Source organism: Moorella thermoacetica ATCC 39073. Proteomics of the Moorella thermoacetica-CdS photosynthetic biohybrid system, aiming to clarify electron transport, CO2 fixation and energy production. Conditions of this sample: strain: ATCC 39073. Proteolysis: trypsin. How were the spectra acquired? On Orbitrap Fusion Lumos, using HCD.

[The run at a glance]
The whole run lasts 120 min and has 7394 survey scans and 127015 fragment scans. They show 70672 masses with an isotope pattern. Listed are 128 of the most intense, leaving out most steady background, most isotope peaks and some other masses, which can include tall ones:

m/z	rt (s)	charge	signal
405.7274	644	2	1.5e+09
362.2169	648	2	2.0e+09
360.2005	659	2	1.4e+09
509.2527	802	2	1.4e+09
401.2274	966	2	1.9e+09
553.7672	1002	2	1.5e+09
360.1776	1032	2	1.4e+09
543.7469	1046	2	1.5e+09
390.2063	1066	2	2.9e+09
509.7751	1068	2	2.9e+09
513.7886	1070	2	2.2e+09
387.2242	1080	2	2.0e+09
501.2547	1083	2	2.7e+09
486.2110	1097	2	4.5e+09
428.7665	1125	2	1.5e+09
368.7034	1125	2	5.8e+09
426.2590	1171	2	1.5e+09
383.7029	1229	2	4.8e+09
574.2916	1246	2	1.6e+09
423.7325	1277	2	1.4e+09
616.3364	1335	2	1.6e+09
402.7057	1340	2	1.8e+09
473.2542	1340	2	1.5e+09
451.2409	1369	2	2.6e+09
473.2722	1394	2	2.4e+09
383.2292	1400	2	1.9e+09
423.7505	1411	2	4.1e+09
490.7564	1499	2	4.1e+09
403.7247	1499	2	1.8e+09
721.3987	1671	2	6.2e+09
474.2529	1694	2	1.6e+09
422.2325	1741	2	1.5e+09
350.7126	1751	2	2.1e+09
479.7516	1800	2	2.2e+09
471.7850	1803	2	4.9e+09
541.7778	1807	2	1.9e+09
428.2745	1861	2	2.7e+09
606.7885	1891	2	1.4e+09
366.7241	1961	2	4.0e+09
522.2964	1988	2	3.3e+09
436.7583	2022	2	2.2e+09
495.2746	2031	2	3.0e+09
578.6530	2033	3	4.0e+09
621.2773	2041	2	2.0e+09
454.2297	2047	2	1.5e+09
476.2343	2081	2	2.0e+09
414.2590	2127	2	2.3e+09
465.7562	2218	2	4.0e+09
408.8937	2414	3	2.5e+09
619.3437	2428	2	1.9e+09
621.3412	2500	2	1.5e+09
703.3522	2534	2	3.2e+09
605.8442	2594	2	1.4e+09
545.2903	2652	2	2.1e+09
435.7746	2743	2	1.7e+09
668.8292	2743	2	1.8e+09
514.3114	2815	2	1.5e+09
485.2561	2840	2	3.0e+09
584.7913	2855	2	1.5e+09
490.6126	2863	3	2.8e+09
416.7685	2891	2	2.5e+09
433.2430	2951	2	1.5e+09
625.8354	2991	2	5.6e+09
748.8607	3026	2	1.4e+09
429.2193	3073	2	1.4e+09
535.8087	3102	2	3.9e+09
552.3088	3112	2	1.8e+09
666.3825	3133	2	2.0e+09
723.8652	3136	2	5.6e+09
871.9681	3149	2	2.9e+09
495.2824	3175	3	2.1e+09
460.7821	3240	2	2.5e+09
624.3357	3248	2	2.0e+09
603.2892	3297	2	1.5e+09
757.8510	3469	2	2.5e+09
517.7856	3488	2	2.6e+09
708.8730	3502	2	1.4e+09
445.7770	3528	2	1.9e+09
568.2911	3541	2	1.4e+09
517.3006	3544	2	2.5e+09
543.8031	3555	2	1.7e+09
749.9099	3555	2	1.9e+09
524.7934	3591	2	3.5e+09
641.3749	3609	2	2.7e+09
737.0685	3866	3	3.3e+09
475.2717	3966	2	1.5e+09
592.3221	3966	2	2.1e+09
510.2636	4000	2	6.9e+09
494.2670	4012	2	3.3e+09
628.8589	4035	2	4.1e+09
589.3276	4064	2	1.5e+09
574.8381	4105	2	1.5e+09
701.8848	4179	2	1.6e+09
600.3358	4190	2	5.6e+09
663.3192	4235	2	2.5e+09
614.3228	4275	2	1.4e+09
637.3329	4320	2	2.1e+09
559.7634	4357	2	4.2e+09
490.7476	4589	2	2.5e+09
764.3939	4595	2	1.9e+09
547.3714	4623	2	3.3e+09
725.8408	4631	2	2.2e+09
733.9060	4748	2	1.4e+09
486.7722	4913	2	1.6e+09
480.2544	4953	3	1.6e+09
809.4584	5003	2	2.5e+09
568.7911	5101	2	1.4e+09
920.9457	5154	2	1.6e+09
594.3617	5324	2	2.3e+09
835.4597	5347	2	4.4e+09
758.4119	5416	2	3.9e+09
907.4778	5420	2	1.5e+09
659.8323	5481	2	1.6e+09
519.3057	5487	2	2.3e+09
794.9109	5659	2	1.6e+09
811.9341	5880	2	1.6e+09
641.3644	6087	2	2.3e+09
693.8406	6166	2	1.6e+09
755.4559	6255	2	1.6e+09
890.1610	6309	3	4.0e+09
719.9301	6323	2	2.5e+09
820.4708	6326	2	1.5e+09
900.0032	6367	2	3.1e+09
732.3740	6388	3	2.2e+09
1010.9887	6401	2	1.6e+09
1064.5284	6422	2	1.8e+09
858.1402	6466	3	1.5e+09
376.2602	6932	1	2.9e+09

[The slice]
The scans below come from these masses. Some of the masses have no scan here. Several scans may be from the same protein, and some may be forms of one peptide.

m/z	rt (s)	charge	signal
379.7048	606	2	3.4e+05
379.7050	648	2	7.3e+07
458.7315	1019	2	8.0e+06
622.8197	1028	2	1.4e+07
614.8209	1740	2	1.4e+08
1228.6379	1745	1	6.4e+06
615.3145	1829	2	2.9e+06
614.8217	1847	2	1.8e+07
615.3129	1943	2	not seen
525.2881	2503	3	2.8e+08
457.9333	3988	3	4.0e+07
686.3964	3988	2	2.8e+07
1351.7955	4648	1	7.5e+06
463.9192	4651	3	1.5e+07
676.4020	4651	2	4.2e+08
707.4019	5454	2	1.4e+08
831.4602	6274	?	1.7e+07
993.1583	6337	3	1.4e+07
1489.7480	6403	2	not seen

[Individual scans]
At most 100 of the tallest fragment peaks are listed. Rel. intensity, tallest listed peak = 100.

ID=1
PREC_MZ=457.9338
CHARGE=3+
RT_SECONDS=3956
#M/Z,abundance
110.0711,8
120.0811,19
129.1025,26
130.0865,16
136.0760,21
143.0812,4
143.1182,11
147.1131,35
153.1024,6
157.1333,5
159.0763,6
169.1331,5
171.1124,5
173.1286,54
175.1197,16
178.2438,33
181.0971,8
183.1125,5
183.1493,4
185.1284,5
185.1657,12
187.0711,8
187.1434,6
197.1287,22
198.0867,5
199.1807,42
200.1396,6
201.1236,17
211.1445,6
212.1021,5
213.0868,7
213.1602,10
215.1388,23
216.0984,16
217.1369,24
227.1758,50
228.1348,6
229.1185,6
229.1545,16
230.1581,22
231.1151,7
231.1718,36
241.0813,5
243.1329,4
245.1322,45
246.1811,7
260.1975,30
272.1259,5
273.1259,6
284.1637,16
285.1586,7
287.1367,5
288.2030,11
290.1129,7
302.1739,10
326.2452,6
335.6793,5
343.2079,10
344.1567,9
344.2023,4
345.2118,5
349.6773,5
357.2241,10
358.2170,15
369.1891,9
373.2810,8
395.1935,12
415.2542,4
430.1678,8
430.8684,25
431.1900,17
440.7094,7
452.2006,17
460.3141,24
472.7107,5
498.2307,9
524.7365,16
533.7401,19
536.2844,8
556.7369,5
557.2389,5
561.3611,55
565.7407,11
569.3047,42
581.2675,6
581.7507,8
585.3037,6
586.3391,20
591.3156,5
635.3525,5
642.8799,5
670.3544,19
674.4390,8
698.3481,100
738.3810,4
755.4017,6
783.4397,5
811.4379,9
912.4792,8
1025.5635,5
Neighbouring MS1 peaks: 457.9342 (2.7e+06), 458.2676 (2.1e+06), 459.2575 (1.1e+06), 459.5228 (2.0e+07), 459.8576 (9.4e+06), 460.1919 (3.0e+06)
Interpreted peaks: y1 147.11 | y2 260.20 | y3 373.28 | y3 2+ 187.14 | y4 460.31 | y5 561.36 | y6 674.44 | y10 2+ 586.34 | y11 2+ 642.88 | b2 201.12 | b3 357.22 | b5 569.30 | b5 2+ 285.16 | b6 698.35 | b6 2+ 349.68 | b7 811.44 | b8 912.48 | y1-H2O 129.10 | y1-NH3 130.09 | b2-H2O 183.11 | a2 173.13 | a6 670.35 | a7 783.44 | internal-ITS 302.17 | internal-RPD 369.19 | internal-ITSI 415.25 | internal-RPDE 498.23
Potential peptides:
1. SIRPDEITSILK - firm, 99%
From: ATP synthase subunit alpha (atpA, Q2RFX7)

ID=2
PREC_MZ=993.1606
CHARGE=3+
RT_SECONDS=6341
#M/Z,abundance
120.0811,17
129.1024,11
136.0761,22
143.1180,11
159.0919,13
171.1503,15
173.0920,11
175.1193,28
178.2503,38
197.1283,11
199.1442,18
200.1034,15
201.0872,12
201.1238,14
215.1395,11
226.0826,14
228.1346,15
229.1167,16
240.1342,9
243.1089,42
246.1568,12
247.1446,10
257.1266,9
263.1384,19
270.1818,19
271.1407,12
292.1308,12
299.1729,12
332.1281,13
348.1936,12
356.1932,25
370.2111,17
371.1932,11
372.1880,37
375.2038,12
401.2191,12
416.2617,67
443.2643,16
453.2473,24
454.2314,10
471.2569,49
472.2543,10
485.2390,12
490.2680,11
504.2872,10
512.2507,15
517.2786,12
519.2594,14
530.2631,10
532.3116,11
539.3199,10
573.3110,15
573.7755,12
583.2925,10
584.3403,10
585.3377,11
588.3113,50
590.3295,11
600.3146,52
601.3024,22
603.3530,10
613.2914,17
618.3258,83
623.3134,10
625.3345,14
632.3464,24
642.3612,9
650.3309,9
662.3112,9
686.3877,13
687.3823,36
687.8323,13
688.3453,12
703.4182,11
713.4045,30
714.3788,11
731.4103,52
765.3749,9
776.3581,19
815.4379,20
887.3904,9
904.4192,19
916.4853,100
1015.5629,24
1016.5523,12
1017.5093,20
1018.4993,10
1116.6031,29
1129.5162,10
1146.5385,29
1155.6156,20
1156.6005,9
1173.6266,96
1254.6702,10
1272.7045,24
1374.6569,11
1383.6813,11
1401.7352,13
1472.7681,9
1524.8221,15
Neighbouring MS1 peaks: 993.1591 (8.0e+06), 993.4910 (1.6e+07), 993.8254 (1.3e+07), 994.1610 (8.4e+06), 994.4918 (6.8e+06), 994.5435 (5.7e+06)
Interpreted peaks: y1 175.12 | y2 246.16 | y4 416.26 | y6 588.31 | y7 687.38 | y8 815.44 | y9 916.49 | y10 1015.56 | y11 1116.60 | y12 1173.63 | y13 1272.70 | y14 1401.74 | y15 1472.77 | b2 243.11 | b3 356.19 | b4 485.24 | b5 613.29 | b6 776.36 | b7 904.42 | b8 1017.51 | b9 1146.54 | b11 1374.66 | y12-H2O 1155.62 | y12-NH3 1156.60 | y13-H2O 1254.67 | b2-NH3 226.08 | b7-NH3 887.39 | b9-NH3 1129.52 | internal-AE-CO 173.09 | internal-AE 201.09 | internal-TV 201.12 | internal-QV 228.13 | internal-EV 229.12 | internal-QY 292.13 | internal-EMA 332.13 | internal-QIE 371.19 | immonium Y 136.08
Potential peptides:
1. NQIEQYQLEVEMAEVGTVTQVGDGIAR - firm, 99%
From: ATP synthase subunit alpha (atpA, Q2RFX7)

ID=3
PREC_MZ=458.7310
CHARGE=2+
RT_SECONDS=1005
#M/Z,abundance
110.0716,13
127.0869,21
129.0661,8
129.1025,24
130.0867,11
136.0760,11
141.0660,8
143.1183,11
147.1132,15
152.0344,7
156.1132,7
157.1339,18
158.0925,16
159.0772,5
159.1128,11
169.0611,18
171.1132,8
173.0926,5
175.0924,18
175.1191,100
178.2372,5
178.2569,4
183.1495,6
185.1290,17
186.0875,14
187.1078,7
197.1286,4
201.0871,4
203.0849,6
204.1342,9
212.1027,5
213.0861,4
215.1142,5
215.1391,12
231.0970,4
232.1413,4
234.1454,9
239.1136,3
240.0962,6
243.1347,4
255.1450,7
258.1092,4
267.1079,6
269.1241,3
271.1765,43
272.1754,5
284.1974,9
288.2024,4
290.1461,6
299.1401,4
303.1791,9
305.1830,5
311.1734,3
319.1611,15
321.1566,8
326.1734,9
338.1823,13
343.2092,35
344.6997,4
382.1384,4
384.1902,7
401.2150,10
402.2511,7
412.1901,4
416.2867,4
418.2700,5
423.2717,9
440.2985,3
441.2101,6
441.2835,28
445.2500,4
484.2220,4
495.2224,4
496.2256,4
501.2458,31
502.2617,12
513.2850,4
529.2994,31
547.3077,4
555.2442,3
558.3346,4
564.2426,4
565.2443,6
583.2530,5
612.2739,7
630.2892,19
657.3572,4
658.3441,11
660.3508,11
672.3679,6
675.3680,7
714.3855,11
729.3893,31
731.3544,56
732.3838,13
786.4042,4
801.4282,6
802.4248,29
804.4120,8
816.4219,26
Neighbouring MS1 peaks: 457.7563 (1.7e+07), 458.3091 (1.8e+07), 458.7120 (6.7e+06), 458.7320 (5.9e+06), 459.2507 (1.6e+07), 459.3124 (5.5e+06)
Interpreted peaks: y1 147.11 | y2 204.13 | y3 319.16 | y5 529.30 | y6 657.36 | y7 714.39 | b2 203.08 | y1-H2O 129.10 | y1-NH3 130.09 | y2-NH3 187.11 | a2 175.09
Potential peptides:
1. AMGQPIDGK - good, 85%
From: ATP synthase subunit alpha (atpA, Q2RFX7)

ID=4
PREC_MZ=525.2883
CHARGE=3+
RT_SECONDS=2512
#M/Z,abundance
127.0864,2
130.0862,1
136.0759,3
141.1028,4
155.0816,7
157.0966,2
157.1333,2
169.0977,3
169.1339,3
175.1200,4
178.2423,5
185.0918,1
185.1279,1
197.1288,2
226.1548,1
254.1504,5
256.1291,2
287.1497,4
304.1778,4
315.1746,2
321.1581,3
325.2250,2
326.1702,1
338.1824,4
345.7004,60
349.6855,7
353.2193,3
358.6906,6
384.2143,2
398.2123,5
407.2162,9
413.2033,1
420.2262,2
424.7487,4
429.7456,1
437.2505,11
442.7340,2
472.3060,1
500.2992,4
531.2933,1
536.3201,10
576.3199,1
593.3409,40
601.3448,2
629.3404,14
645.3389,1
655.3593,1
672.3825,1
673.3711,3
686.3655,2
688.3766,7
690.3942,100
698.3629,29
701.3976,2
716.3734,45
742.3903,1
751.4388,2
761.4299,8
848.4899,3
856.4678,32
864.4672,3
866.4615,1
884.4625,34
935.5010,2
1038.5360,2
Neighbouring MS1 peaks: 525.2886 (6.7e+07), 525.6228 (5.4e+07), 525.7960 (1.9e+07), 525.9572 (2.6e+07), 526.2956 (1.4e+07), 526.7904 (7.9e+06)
Interpreted peaks: y1 175.12 | y2 338.18 | y3 437.25 | y4 536.32 | y5 593.34 | y6 690.39 | y6 2+ 345.70 | y7 761.43 | y8 2+ 429.75 | b2 304.18 | b4 500.30 | b5 629.34 | b5 2+ 315.17 | b6 716.37 | b6 2+ 358.69 | b7 2+ 407.22 | b8 884.46 | b8 2+ 442.73 | b10 1038.54 | y2-NH3 321.16 | y3-NH3 420.23 | y5-NH3 576.32 | y6-NH3 673.37 | b2-NH3 287.15 | b6-H2O 698.36 | b6-H2O 2+ 349.69 | b7-H2O 2+ 398.21 | a4 472.31 | a5 601.34 | a6 688.38 | a8 856.47 | internal-PG-CO 127.09 | internal-PA-CO 141.10 | internal-PG 155.08 | internal-GV 157.10 | internal-PA 169.10 | internal-PV-CO 169.13 | internal-SP 185.09 | internal-PV 197.13 | internal-PGV 254.15 | internal-SPA 256.13 | internal-PVE 326.17 | internal-PGVV 353.22 | internal-PVES 413.20 | immonium Y 136.08
Potential peptides:
1. FRPVESPAPGVVYR - firm, 99%
From: ATP synthase subunit alpha (atpA, Q2RFX7)

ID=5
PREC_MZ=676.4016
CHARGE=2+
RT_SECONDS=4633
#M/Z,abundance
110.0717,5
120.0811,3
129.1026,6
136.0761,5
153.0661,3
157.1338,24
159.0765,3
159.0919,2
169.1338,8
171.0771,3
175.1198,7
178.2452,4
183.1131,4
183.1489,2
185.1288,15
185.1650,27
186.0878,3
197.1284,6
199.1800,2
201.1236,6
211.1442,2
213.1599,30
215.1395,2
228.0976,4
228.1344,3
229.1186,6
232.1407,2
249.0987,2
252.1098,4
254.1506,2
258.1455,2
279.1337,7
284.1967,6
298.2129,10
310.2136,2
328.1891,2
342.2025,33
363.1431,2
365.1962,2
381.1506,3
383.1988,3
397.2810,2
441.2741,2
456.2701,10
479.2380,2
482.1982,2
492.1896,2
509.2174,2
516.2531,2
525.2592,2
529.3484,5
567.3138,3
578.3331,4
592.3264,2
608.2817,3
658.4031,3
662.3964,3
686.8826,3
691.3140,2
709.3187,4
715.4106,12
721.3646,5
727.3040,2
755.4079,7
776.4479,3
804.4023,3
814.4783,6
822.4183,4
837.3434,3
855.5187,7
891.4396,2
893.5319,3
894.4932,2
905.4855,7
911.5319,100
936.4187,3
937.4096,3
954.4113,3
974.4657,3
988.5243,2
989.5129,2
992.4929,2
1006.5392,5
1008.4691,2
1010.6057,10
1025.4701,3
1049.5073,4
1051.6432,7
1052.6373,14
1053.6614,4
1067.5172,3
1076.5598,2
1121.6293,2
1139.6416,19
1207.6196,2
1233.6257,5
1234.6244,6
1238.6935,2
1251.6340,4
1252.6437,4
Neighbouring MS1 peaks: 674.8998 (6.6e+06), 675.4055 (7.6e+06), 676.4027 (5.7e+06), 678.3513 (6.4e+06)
Interpreted peaks: y1 175.12 | y2 232.14 | y5 529.35 | y7 715.41 | y8 814.48 | y9 911.53 | y9 2+ 456.27 | y10 1010.61 | y11 1139.64 | b2 213.16 | b3 342.20 | b4 441.27 | b9 894.49 | y11-H2O 1121.63 | a2 185.17 | internal-AL-CO 157.13 | internal-VP-CO 169.13 | internal-AL 185.13 | internal-VP 197.13 | internal-VE-CO 201.12 | internal-VE 229.12 | internal-PVG 254.15 | internal-LIG 284.20 | internal-ALI 298.21 | internal-VEV 328.19 | internal-PVGEAL 567.31
Potential peptides:
1. IVEVPVGEALIGR - firm, 99%
From: ATP synthase subunit alpha (atpA, Q2RFX7)

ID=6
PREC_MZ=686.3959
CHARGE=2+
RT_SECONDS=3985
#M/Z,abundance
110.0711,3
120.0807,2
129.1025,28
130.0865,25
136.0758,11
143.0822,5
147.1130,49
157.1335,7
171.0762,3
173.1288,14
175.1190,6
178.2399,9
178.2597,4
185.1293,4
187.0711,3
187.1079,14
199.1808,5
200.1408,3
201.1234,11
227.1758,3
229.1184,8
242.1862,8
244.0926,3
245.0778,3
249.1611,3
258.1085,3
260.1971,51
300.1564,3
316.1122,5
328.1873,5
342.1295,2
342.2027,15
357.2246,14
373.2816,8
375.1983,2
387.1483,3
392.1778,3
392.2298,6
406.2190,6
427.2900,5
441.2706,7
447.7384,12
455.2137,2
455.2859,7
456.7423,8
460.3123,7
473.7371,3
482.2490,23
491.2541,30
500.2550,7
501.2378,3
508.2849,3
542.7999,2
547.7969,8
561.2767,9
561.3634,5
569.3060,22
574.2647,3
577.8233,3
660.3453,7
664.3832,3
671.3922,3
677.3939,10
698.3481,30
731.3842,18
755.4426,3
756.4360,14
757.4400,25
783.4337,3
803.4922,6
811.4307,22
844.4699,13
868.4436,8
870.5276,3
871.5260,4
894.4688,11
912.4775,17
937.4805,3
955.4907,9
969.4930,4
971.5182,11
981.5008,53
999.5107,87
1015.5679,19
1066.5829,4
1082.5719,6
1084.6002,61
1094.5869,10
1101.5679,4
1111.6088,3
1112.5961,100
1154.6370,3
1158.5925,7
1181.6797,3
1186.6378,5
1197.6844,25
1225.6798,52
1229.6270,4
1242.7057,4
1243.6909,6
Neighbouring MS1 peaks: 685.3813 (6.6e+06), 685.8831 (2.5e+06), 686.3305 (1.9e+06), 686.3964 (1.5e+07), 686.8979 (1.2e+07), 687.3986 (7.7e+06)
The same neutral mass as scan 1, in a different charge state and at about the same time. The peaks in common include that scan's b6, b7, b8, y1, y2, y3, y4 and y5.
Interpreted peaks: y1 147.11 | y2 260.20 | y3 373.28 | y4 460.31 | y5 561.36 | y7 803.49 | y9 1015.57 | y9 2+ 508.28 | b2 201.12 | b3 357.22 | b5 569.31 | b6 698.35 | b7 811.43 | b7 2+ 406.22 | b8 912.48 | b8 2+ 456.74 | b9 999.51 | b9 2+ 500.26 | b10 1112.60 | b11 1225.68 | y1-H2O 129.10 | y1-NH3 130.09 | y2-H2O 242.19 | y10-NH3 1154.64 | y10-NH3 2+ 577.82 | b8-H2O 894.47 | b8-H2O 2+ 447.74 | b9-H2O 981.50 | b9-H2O 2+ 491.25 | b10-H2O 1094.59 | b10-H2O 2+ 547.80 | a2 173.13 | a7 783.43 | a9 971.52 | a10 1084.60 | a11 1197.68 | precursor-H2O 2+ 677.39 | internal-IL-CO 199.18 | internal-IL 227.18 | internal-DE 245.08 | internal-PDE 342.13 | internal-PDEI 455.21
Potential peptides:
1. SIRPDEITSILK - firm, 99%
From: ATP synthase subunit alpha (atpA, Q2RFX7)
Apparently also in the isolation window: AAAGEQLAVWAER (2+), giving b2 143.08 | y1 175.12 | y3 375.20 | y4 561.28 | y5 660.35 | y6 731.38 | y7 844.47 | y9 1101.57 | y10 1158.59 | y11 1229.63

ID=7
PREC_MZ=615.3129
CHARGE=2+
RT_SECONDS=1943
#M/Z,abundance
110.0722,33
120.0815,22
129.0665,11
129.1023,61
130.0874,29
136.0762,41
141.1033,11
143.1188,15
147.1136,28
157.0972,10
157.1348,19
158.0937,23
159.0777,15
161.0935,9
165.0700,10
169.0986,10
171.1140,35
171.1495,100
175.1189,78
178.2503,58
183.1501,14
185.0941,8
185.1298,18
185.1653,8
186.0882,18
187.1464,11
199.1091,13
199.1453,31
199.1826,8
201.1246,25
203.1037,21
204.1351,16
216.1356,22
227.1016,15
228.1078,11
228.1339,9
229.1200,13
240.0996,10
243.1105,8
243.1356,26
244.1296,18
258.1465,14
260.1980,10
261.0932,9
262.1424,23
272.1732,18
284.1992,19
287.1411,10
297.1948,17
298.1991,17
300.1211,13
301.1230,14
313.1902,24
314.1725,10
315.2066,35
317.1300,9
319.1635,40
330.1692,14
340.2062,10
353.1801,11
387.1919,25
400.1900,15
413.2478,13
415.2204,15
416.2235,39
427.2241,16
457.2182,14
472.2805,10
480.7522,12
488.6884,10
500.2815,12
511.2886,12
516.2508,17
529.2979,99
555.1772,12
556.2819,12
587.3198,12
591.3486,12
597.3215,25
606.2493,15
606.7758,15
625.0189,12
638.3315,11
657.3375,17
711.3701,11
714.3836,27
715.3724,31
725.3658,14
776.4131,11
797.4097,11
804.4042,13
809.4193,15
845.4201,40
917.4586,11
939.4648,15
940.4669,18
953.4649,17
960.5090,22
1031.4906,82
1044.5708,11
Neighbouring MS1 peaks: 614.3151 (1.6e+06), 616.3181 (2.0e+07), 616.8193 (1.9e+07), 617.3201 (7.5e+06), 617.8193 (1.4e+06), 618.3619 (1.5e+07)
Relative to scan 3, this peptide measures about 313.16 Da heavier. Shared peaks include scan 3's y1, y2, y3, y5 and y7. Moved by the same mass: that scan's b2 to 516.25 (b5 here).
Interpreted peaks: y1 147.11 | y2 204.14 | y3 319.16 | y5 529.30 | y7 714.38 | y8 845.42 | y10 1031.49 | b2 199.15 | b3 314.17 | b5 516.25 | y1-H2O 129.10 | y1-NH3 130.09 | y4-NH3 415.22 | y5-H2O 511.29 | a2 171.15 | internal-MGQ 317.13
Potential peptides:
1. VVN(deam)AMGQPIDGK - good, 95%
From: ATP synthase subunit alpha (atpA, Q2RFX7)

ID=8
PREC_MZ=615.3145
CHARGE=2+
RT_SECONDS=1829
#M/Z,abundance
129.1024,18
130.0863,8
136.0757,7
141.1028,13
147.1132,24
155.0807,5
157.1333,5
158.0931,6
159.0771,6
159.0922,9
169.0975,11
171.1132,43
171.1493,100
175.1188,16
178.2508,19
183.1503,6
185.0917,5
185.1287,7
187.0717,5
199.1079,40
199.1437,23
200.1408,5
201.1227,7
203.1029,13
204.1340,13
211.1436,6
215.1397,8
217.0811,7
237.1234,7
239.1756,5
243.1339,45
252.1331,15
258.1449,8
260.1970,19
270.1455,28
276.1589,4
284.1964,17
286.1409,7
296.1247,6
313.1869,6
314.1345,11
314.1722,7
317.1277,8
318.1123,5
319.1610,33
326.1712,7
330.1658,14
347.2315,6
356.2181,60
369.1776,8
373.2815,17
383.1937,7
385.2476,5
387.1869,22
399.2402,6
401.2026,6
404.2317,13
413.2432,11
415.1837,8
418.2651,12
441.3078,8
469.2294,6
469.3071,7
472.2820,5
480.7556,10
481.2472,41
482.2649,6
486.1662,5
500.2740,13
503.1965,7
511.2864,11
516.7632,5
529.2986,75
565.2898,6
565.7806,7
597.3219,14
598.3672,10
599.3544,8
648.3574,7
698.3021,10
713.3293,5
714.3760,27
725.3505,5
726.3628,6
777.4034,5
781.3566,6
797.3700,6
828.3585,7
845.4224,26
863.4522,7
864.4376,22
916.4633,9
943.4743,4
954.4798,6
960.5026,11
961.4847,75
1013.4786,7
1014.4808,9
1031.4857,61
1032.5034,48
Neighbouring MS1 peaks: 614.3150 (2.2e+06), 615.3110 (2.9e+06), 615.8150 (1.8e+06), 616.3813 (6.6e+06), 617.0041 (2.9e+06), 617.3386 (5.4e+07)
The same precursor as scan 7, but 2 min earlier. Shared peaks include that scan's b3, y1, y2, y3, y5, y7, y8 and y10.
Interpreted peaks: y1 147.11 | y2 204.13 | y3 319.16 | y5 529.30 | y7 714.38 | y8 845.42 | y9 916.46 | y10 1031.49 | y11 2+ 565.78 | b2 199.14 | b3 314.17 | y1-H2O 129.10 | y1-NH3 130.09 | y5-H2O 511.29 | y10-H2O 1013.48 | b8-NH3 781.36 | a2 171.15 | internal-VN(deam)A 286.14 | internal-MGQ 317.13 | internal-N(deam)AM 318.11 | internal-PID 326.17 | internal-PIDG 383.19
Potential peptides:
1. VVN(deam)AMGQPIDGK - firm, 99%
From: ATP synthase subunit alpha (atpA, Q2RFX7)

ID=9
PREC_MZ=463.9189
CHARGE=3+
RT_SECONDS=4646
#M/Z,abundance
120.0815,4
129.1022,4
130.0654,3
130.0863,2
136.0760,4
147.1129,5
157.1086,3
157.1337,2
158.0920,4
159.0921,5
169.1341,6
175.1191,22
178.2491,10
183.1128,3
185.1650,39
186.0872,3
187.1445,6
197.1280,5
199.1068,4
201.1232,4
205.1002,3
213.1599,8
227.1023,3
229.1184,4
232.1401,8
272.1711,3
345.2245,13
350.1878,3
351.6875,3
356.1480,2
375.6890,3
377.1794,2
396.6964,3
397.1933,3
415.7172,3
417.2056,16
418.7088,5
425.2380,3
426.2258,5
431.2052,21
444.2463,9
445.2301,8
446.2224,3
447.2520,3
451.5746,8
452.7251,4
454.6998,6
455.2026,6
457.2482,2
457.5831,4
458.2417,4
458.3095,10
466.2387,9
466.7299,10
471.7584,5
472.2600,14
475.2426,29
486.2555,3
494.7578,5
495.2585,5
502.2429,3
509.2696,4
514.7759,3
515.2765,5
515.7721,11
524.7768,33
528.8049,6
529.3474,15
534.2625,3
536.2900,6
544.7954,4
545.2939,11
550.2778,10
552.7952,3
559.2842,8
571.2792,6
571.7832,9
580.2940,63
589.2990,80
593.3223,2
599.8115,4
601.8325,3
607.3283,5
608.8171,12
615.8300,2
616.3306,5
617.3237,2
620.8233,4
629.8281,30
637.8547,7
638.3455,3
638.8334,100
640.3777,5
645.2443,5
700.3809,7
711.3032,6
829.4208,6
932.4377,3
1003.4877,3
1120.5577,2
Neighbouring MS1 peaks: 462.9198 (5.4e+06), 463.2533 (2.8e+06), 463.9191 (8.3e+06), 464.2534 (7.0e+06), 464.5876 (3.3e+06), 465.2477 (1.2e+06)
Against scan 5, the neutral mass is about 37.95 Da heavier. Shared peaks include scan 5's b2, y1, y2 and y5. Moved by the same mass, divided by the ion's charge: that scan's b9 to 932.44, y9 2+ to 475.24.
Interpreted peaks: y1 175.12 | y2 232.14 | y3 345.22 | y4 458.31 | y5 529.35 | y7 2+ 377.18 | y9 2+ 475.24 | y10 2+ 524.78 | y10 3+ 350.19 | y11 2+ 589.30 | y12 2+ 638.83 | y12 3+ 426.23 | b2 213.16 | b9 932.44 | y1-H2O 157.11 | y1-NH3 158.09 | y9-H2O 2+ 466.24 | y9-NH3 2+ 466.73 | y10-H2O 2+ 515.77 | y11-H2O 2+ 580.29 | y12-H2O 2+ 629.83 | a2 185.17 | precursor-NH3 3+ 458.24 | internal-VP-CO 169.13 | internal-VP 197.13 | internal-VE-CO 201.12 | internal-VE 229.12 | internal-VEVP 425.24
Potential peptides:
1. IVEVPVGEALIGR + a calcium ion in place of two protons (+37.947 Da) (site open) - good, 90%
From: ATP synthase subunit alpha (atpA, Q2RFX7)

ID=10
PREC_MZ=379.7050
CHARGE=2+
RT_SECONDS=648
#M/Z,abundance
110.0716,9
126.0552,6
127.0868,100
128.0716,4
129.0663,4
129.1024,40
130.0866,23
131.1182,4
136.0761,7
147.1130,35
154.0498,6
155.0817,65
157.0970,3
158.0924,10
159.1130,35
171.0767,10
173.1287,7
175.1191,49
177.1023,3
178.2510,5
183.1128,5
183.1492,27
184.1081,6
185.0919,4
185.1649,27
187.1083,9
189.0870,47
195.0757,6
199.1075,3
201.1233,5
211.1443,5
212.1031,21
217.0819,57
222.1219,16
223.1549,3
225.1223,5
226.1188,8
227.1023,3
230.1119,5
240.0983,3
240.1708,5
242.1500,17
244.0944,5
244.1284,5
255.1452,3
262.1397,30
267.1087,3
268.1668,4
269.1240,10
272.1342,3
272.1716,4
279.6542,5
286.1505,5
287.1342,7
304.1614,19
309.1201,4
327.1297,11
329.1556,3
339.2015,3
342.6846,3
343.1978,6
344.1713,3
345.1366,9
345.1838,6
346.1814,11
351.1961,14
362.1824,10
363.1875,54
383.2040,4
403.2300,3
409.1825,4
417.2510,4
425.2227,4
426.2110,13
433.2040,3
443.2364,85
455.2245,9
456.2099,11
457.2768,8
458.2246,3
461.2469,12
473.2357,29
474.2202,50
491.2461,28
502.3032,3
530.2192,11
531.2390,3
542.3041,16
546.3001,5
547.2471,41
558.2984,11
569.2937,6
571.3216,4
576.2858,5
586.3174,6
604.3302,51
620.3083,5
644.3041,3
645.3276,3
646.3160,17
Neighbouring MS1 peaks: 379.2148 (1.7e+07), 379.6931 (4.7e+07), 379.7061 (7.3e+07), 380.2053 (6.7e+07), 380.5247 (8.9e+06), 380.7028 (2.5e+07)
Interpreted peaks: y1 147.11 | y2 262.14 | y3 363.19 | y4 491.25 | y5 604.33 | y6 2+ 351.20 | b2 155.08 | b3 268.17 | y1-H2O 129.10 | y1-NH3 130.09 | y2-H2O 244.13 | y4-H2O 473.24 | y4-NH3 474.22 | y5-H2O 586.32 | y6-NH3 2+ 342.68 | a2 127.09 | a3 240.17 | internal-PIQ 339.20 | internal-IQT 343.20 | internal-IQTD 458.22
Potential peptides:
1. GPIQTDK - firm, 99%
From: ATP synthase subunit alpha (atpA, Q2RFX7)

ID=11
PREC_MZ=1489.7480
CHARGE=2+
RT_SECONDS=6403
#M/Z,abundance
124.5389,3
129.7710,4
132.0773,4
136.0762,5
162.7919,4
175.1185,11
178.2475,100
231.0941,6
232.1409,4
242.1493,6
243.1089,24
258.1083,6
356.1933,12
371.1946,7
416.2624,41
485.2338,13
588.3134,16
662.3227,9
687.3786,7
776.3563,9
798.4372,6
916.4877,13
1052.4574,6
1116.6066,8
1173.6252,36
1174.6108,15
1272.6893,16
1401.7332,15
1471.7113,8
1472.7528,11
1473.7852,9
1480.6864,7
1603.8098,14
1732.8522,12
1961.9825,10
Interpreted peaks: y1 175.12 | y4 416.26 | y6 588.31 | y7 687.38 | y9 916.49 | y11 1116.61 | y12 1173.63 | y13 1272.69 | y14 1401.73 | y16 1603.81 | y17 1732.85 | b2 243.11 | b3 356.19 | b4 485.23 | b6 776.36 | internal-QI 242.15 | internal-EQ 258.11 | internal-QIE 371.19 | immonium Y 136.08
Potential peptides:
1. NQIEQYQLEVEMAEVGTVTQVGDGIAR with an M+1 precursor - good, 90%
From: ATP synthase subunit alpha (atpA, Q2RFX7)

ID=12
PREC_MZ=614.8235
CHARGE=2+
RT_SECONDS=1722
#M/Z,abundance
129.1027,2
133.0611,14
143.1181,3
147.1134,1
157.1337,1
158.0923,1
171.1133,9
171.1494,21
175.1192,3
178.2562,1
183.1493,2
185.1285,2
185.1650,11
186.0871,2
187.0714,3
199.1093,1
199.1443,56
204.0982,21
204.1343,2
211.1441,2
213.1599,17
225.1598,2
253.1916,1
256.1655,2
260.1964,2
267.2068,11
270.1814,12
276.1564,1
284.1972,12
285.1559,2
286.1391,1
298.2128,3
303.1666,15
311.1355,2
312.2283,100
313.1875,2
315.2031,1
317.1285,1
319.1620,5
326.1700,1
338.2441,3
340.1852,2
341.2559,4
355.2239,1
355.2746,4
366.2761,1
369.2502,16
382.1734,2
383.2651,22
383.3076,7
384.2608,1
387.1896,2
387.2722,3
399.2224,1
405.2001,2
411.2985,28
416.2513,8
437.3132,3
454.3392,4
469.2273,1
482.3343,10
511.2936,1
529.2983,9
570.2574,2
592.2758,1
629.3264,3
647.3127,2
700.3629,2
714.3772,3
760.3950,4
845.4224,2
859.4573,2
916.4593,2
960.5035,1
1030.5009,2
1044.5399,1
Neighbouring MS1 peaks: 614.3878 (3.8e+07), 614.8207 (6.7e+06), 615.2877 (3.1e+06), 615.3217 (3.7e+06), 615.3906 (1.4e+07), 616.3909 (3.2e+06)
Against scan 7, this peptide measures about 0.98 Da lighter. Shared peaks include scan 7's b2, y1, y2, y3, y5, y7 and y8. Moved by the same mass: that scan's b3 to 313.19, y10 to 1030.50.
Interpreted peaks: y1 147.11 | y2 204.13 | y3 319.16 | y5 529.30 | y7 714.38 | y8 845.42 | y9 916.46 | y10 1030.50 | b2 199.14 | b3 313.19 | y1-H2O 129.10 | y5-H2O 511.29 | a2 171.15 | internal-VNA 285.16 | internal-IDG 286.14 | internal-NAM 317.13 | internal-PID 326.17
Potential peptides:
1. VVNAMGQPIDGK - firm, 99%
From: ATP synthase subunit alpha (atpA, Q2RFX7)

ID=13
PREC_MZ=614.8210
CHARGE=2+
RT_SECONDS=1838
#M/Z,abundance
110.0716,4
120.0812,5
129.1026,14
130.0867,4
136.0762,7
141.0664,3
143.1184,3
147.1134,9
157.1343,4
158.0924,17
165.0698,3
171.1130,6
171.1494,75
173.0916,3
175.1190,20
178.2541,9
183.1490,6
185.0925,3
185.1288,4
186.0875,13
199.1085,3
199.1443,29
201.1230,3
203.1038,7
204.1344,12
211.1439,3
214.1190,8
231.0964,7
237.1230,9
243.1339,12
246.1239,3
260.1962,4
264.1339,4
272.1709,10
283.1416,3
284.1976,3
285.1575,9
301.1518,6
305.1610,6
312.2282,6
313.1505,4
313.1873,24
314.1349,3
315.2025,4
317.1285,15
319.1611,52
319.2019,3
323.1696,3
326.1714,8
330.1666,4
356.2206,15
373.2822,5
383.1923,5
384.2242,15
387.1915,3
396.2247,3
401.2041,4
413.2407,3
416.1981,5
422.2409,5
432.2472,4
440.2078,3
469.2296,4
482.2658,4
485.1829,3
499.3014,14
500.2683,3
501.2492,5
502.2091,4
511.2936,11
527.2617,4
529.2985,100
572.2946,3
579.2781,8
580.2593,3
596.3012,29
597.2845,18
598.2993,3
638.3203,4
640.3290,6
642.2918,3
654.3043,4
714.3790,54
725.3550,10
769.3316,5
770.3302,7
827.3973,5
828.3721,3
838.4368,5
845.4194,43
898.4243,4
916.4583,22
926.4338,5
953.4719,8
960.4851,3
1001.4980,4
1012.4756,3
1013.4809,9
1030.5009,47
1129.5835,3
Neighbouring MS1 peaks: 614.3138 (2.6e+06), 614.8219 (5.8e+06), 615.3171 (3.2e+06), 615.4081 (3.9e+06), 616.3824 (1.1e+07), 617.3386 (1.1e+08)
Same precursor as scan 12, but 2 min later. The peaks in common include that scan's y1, y2, y3, y5, y7, y8, y9 and y10.
Interpreted peaks: y1 147.11 | y2 204.13 | y3 319.16 | y4 432.25 | y5 529.30 | y7 714.38 | y8 845.42 | y9 916.46 | y10 1030.50 | b2 199.14 | b3 313.19 | b4 384.22 | y1-H2O 129.10 | y1-NH3 130.09 | y3-H2O 301.15 | y5-H2O 511.29 | y6-NH3 640.33 | y10-NH3 1013.48 | a2 171.15 | internal-NA-CO 158.09 | internal-PI-CO 183.15 | internal-NA 186.09 | internal-PI 211.14 | internal-VN 214.12 | internal-GQP 283.14 | internal-VNA 285.16 | internal-NAM 317.13 | internal-PID 326.17 | internal-PIDG 383.19 | internal-GQPI 396.22 | internal-VNAM 416.20
Potential peptides:
1. VVNAMGQPIDGK - firm, 99%
From: ATP synthase subunit alpha (atpA, Q2RFX7)

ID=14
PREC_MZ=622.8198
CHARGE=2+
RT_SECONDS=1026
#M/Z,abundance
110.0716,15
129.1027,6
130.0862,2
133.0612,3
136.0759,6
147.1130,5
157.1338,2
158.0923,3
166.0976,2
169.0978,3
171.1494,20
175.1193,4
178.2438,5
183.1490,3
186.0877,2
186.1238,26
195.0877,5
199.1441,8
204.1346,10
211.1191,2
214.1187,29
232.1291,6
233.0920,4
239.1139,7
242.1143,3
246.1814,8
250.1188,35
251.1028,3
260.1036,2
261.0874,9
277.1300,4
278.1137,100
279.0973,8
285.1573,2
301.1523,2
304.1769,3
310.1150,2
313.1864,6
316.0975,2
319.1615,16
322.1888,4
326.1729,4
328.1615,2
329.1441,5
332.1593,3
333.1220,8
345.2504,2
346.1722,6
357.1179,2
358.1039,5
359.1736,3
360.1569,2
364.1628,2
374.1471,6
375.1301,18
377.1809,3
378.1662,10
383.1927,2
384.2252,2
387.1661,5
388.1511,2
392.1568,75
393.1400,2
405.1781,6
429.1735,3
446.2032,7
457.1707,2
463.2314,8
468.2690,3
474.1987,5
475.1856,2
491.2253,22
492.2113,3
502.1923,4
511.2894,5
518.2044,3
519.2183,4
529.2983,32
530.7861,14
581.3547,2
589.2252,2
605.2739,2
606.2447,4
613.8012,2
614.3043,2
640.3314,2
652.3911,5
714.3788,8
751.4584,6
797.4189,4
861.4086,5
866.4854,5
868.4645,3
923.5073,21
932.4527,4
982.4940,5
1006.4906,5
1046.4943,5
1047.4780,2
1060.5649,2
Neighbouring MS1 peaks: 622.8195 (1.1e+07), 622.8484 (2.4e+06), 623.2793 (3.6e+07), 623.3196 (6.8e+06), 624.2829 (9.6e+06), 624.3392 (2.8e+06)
Relative to scan 12, the neutral mass is about 15.99 Da heavier. Shared peaks include scan 12's b2, b3, y1, y2, y3, y5 and y7. Moved by the same mass: scan 12's y8 to 861.41, y9 to 932.45, y10 to 1046.49.
Interpreted peaks: y1 147.11 | y2 204.13 | y3 319.16 | y5 529.30 | y7 714.38 | y8 861.41 | y9 932.45 | y10 1046.49 | b2 199.14 | b3 313.19 | b4 384.23 | y1-H2O 129.10 | y1-NH3 130.09 | y2-H2O 186.12 | y3-H2O 301.15 | y5-H2O 511.29 | y6-NH3 640.33 | y8-CH4SO 797.42 | y10-CH4SO 982.49 | a2 171.15 | precursor-NH3 2+ 614.30
Potential peptides:
1. VVNAM(ox)GQPIDGK - firm, 99%
From: ATP synthase subunit alpha (atpA, Q2RFX7)

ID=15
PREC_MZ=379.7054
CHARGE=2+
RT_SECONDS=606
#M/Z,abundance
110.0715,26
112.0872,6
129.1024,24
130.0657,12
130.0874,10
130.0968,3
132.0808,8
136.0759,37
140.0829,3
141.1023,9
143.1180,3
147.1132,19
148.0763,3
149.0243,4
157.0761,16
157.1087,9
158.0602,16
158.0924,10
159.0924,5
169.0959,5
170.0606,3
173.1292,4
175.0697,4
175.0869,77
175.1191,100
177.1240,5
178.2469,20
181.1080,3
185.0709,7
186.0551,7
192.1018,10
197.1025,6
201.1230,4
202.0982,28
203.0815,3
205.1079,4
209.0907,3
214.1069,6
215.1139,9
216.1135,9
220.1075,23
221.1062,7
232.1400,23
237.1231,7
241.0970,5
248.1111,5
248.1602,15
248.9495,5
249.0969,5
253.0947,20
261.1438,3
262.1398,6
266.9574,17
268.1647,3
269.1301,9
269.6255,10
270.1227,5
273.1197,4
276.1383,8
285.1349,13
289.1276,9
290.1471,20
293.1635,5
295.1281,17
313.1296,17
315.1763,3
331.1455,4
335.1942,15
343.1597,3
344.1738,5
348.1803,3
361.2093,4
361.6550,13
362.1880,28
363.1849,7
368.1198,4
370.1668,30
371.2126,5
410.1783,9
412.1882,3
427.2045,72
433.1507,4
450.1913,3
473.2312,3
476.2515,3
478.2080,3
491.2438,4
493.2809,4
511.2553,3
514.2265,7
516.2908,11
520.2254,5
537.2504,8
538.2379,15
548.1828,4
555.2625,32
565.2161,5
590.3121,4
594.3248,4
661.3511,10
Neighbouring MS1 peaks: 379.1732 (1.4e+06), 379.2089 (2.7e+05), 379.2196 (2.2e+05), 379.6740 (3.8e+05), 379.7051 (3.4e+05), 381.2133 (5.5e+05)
Interpreted peaks: y1 147.11 | y2 248.16 | y3 363.18 | y4 491.24 | y5 590.31 | y6 661.35 | b2 169.10 | b3 268.16 | b5 511.26 | y1-H2O 129.10 | y1-NH3 130.09 | y4-H2O 473.23 | y4-H2O 2+ 237.12 | a2 141.10
Potential peptides:
1. PAVQDTK - good, 85%

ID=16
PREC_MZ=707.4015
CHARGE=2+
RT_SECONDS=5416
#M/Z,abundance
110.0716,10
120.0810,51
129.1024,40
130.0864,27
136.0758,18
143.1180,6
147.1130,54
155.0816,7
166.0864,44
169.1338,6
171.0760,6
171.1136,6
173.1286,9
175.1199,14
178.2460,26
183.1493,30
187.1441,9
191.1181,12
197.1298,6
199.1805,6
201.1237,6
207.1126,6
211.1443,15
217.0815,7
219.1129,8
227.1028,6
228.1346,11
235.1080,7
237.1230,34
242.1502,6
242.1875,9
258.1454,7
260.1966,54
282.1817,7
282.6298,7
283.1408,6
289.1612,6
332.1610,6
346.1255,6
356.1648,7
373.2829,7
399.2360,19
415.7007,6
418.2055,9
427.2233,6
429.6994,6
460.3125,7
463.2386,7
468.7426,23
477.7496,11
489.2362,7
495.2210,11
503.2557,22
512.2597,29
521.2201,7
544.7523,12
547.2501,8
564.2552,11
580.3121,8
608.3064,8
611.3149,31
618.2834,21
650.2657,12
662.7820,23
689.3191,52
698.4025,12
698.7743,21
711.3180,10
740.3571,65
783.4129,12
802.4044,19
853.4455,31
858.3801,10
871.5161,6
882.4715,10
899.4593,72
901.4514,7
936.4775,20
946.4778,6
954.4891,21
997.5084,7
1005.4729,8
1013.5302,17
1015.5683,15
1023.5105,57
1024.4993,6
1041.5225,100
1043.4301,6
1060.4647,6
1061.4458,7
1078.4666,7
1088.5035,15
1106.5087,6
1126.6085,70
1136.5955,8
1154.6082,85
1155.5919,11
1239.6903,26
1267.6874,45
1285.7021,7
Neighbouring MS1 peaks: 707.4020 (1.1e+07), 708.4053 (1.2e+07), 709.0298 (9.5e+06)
Compared with scan 1, this peptide measures about 42.01 Da heavier. The peaks in common include that scan's y1, y2, y3 and y4. Moved by the same mass: that scan's b3 to 399.24, b5 to 611.31, b6 to 740.36, b7 to 853.45, b8 to 954.49.
Interpreted peaks: y1 147.11 | y2 260.20 | y3 373.28 | y4 460.31 | y9 1015.57 | b3 399.24 | b5 611.31 | b6 740.36 | b7 853.45 | b7 2+ 427.22 | b8 954.49 | b8 2+ 477.75 | b9 1041.52 | b10 1154.61 | b11 1267.69 | y1-H2O 129.10 | y1-NH3 130.09 | y2-H2O 242.19 | b8-H2O 936.48 | b8-H2O 2+ 468.74 | b9-H2O 1023.51 | b9-NH3 1024.50 | b9-H2O 2+ 512.26 | b10-H2O 1136.60 | a9 1013.53 | a10 1126.61 | a11 1239.69 | precursor-H2O 2+ 698.40 | internal-SI-CO 173.13 | internal-SI 201.12
Potential peptides:
1. (ac)-SIRPDEITSILK - firm, 99%
From: ATP synthase subunit alpha (atpA, Q2RFX7)

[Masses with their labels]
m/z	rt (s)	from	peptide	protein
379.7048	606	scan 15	PAVQDTK	-
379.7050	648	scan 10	GPIQTDK	atpA
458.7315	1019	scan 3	AMGQPIDGK	atpA
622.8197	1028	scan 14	VVNAM(ox)GQPIDGK	atpA
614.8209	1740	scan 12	VVNAMGQPIDGK	atpA
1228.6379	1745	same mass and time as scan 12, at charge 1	VVNAMGQPIDGK	atpA
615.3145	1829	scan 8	VVN(deam)AMGQPIDGK	atpA
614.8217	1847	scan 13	VVNAMGQPIDGK	atpA
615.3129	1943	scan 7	VVN(deam)AMGQPIDGK	atpA
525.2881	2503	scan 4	FRPVESPAPGVVYR	atpA
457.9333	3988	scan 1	SIRPDEITSILK	atpA
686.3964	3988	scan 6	SIRPDEITSILK	atpA
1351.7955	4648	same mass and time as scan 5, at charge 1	IVEVPVGEALIGR	atpA
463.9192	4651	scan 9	IVEVPVGEALIGR, carrying a calcium ion in place of two protons (+37.947 Da) at an undetermined site	atpA
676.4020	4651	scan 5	IVEVPVGEALIGR	atpA
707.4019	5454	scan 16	(ac)-SIRPDEITSILK	atpA
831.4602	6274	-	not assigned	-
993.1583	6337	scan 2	NQIEQYQLEVEMAEVGTVTQVGDGIAR	atpA
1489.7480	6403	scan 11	NQIEQYQLEVEMAEVGTVTQVGDGIAR with an M+1 precursor	atpA

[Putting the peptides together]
- Scans 1, 2, 3, 4, 5, 6, 7, 8, 9, 10, 11, 12, 13, 14 and 16: 7 peptides of ATP synthase subunit alpha (atpA, Q2RFX7). These scans cover residues 2-40 and 94-139 of its 507 residues.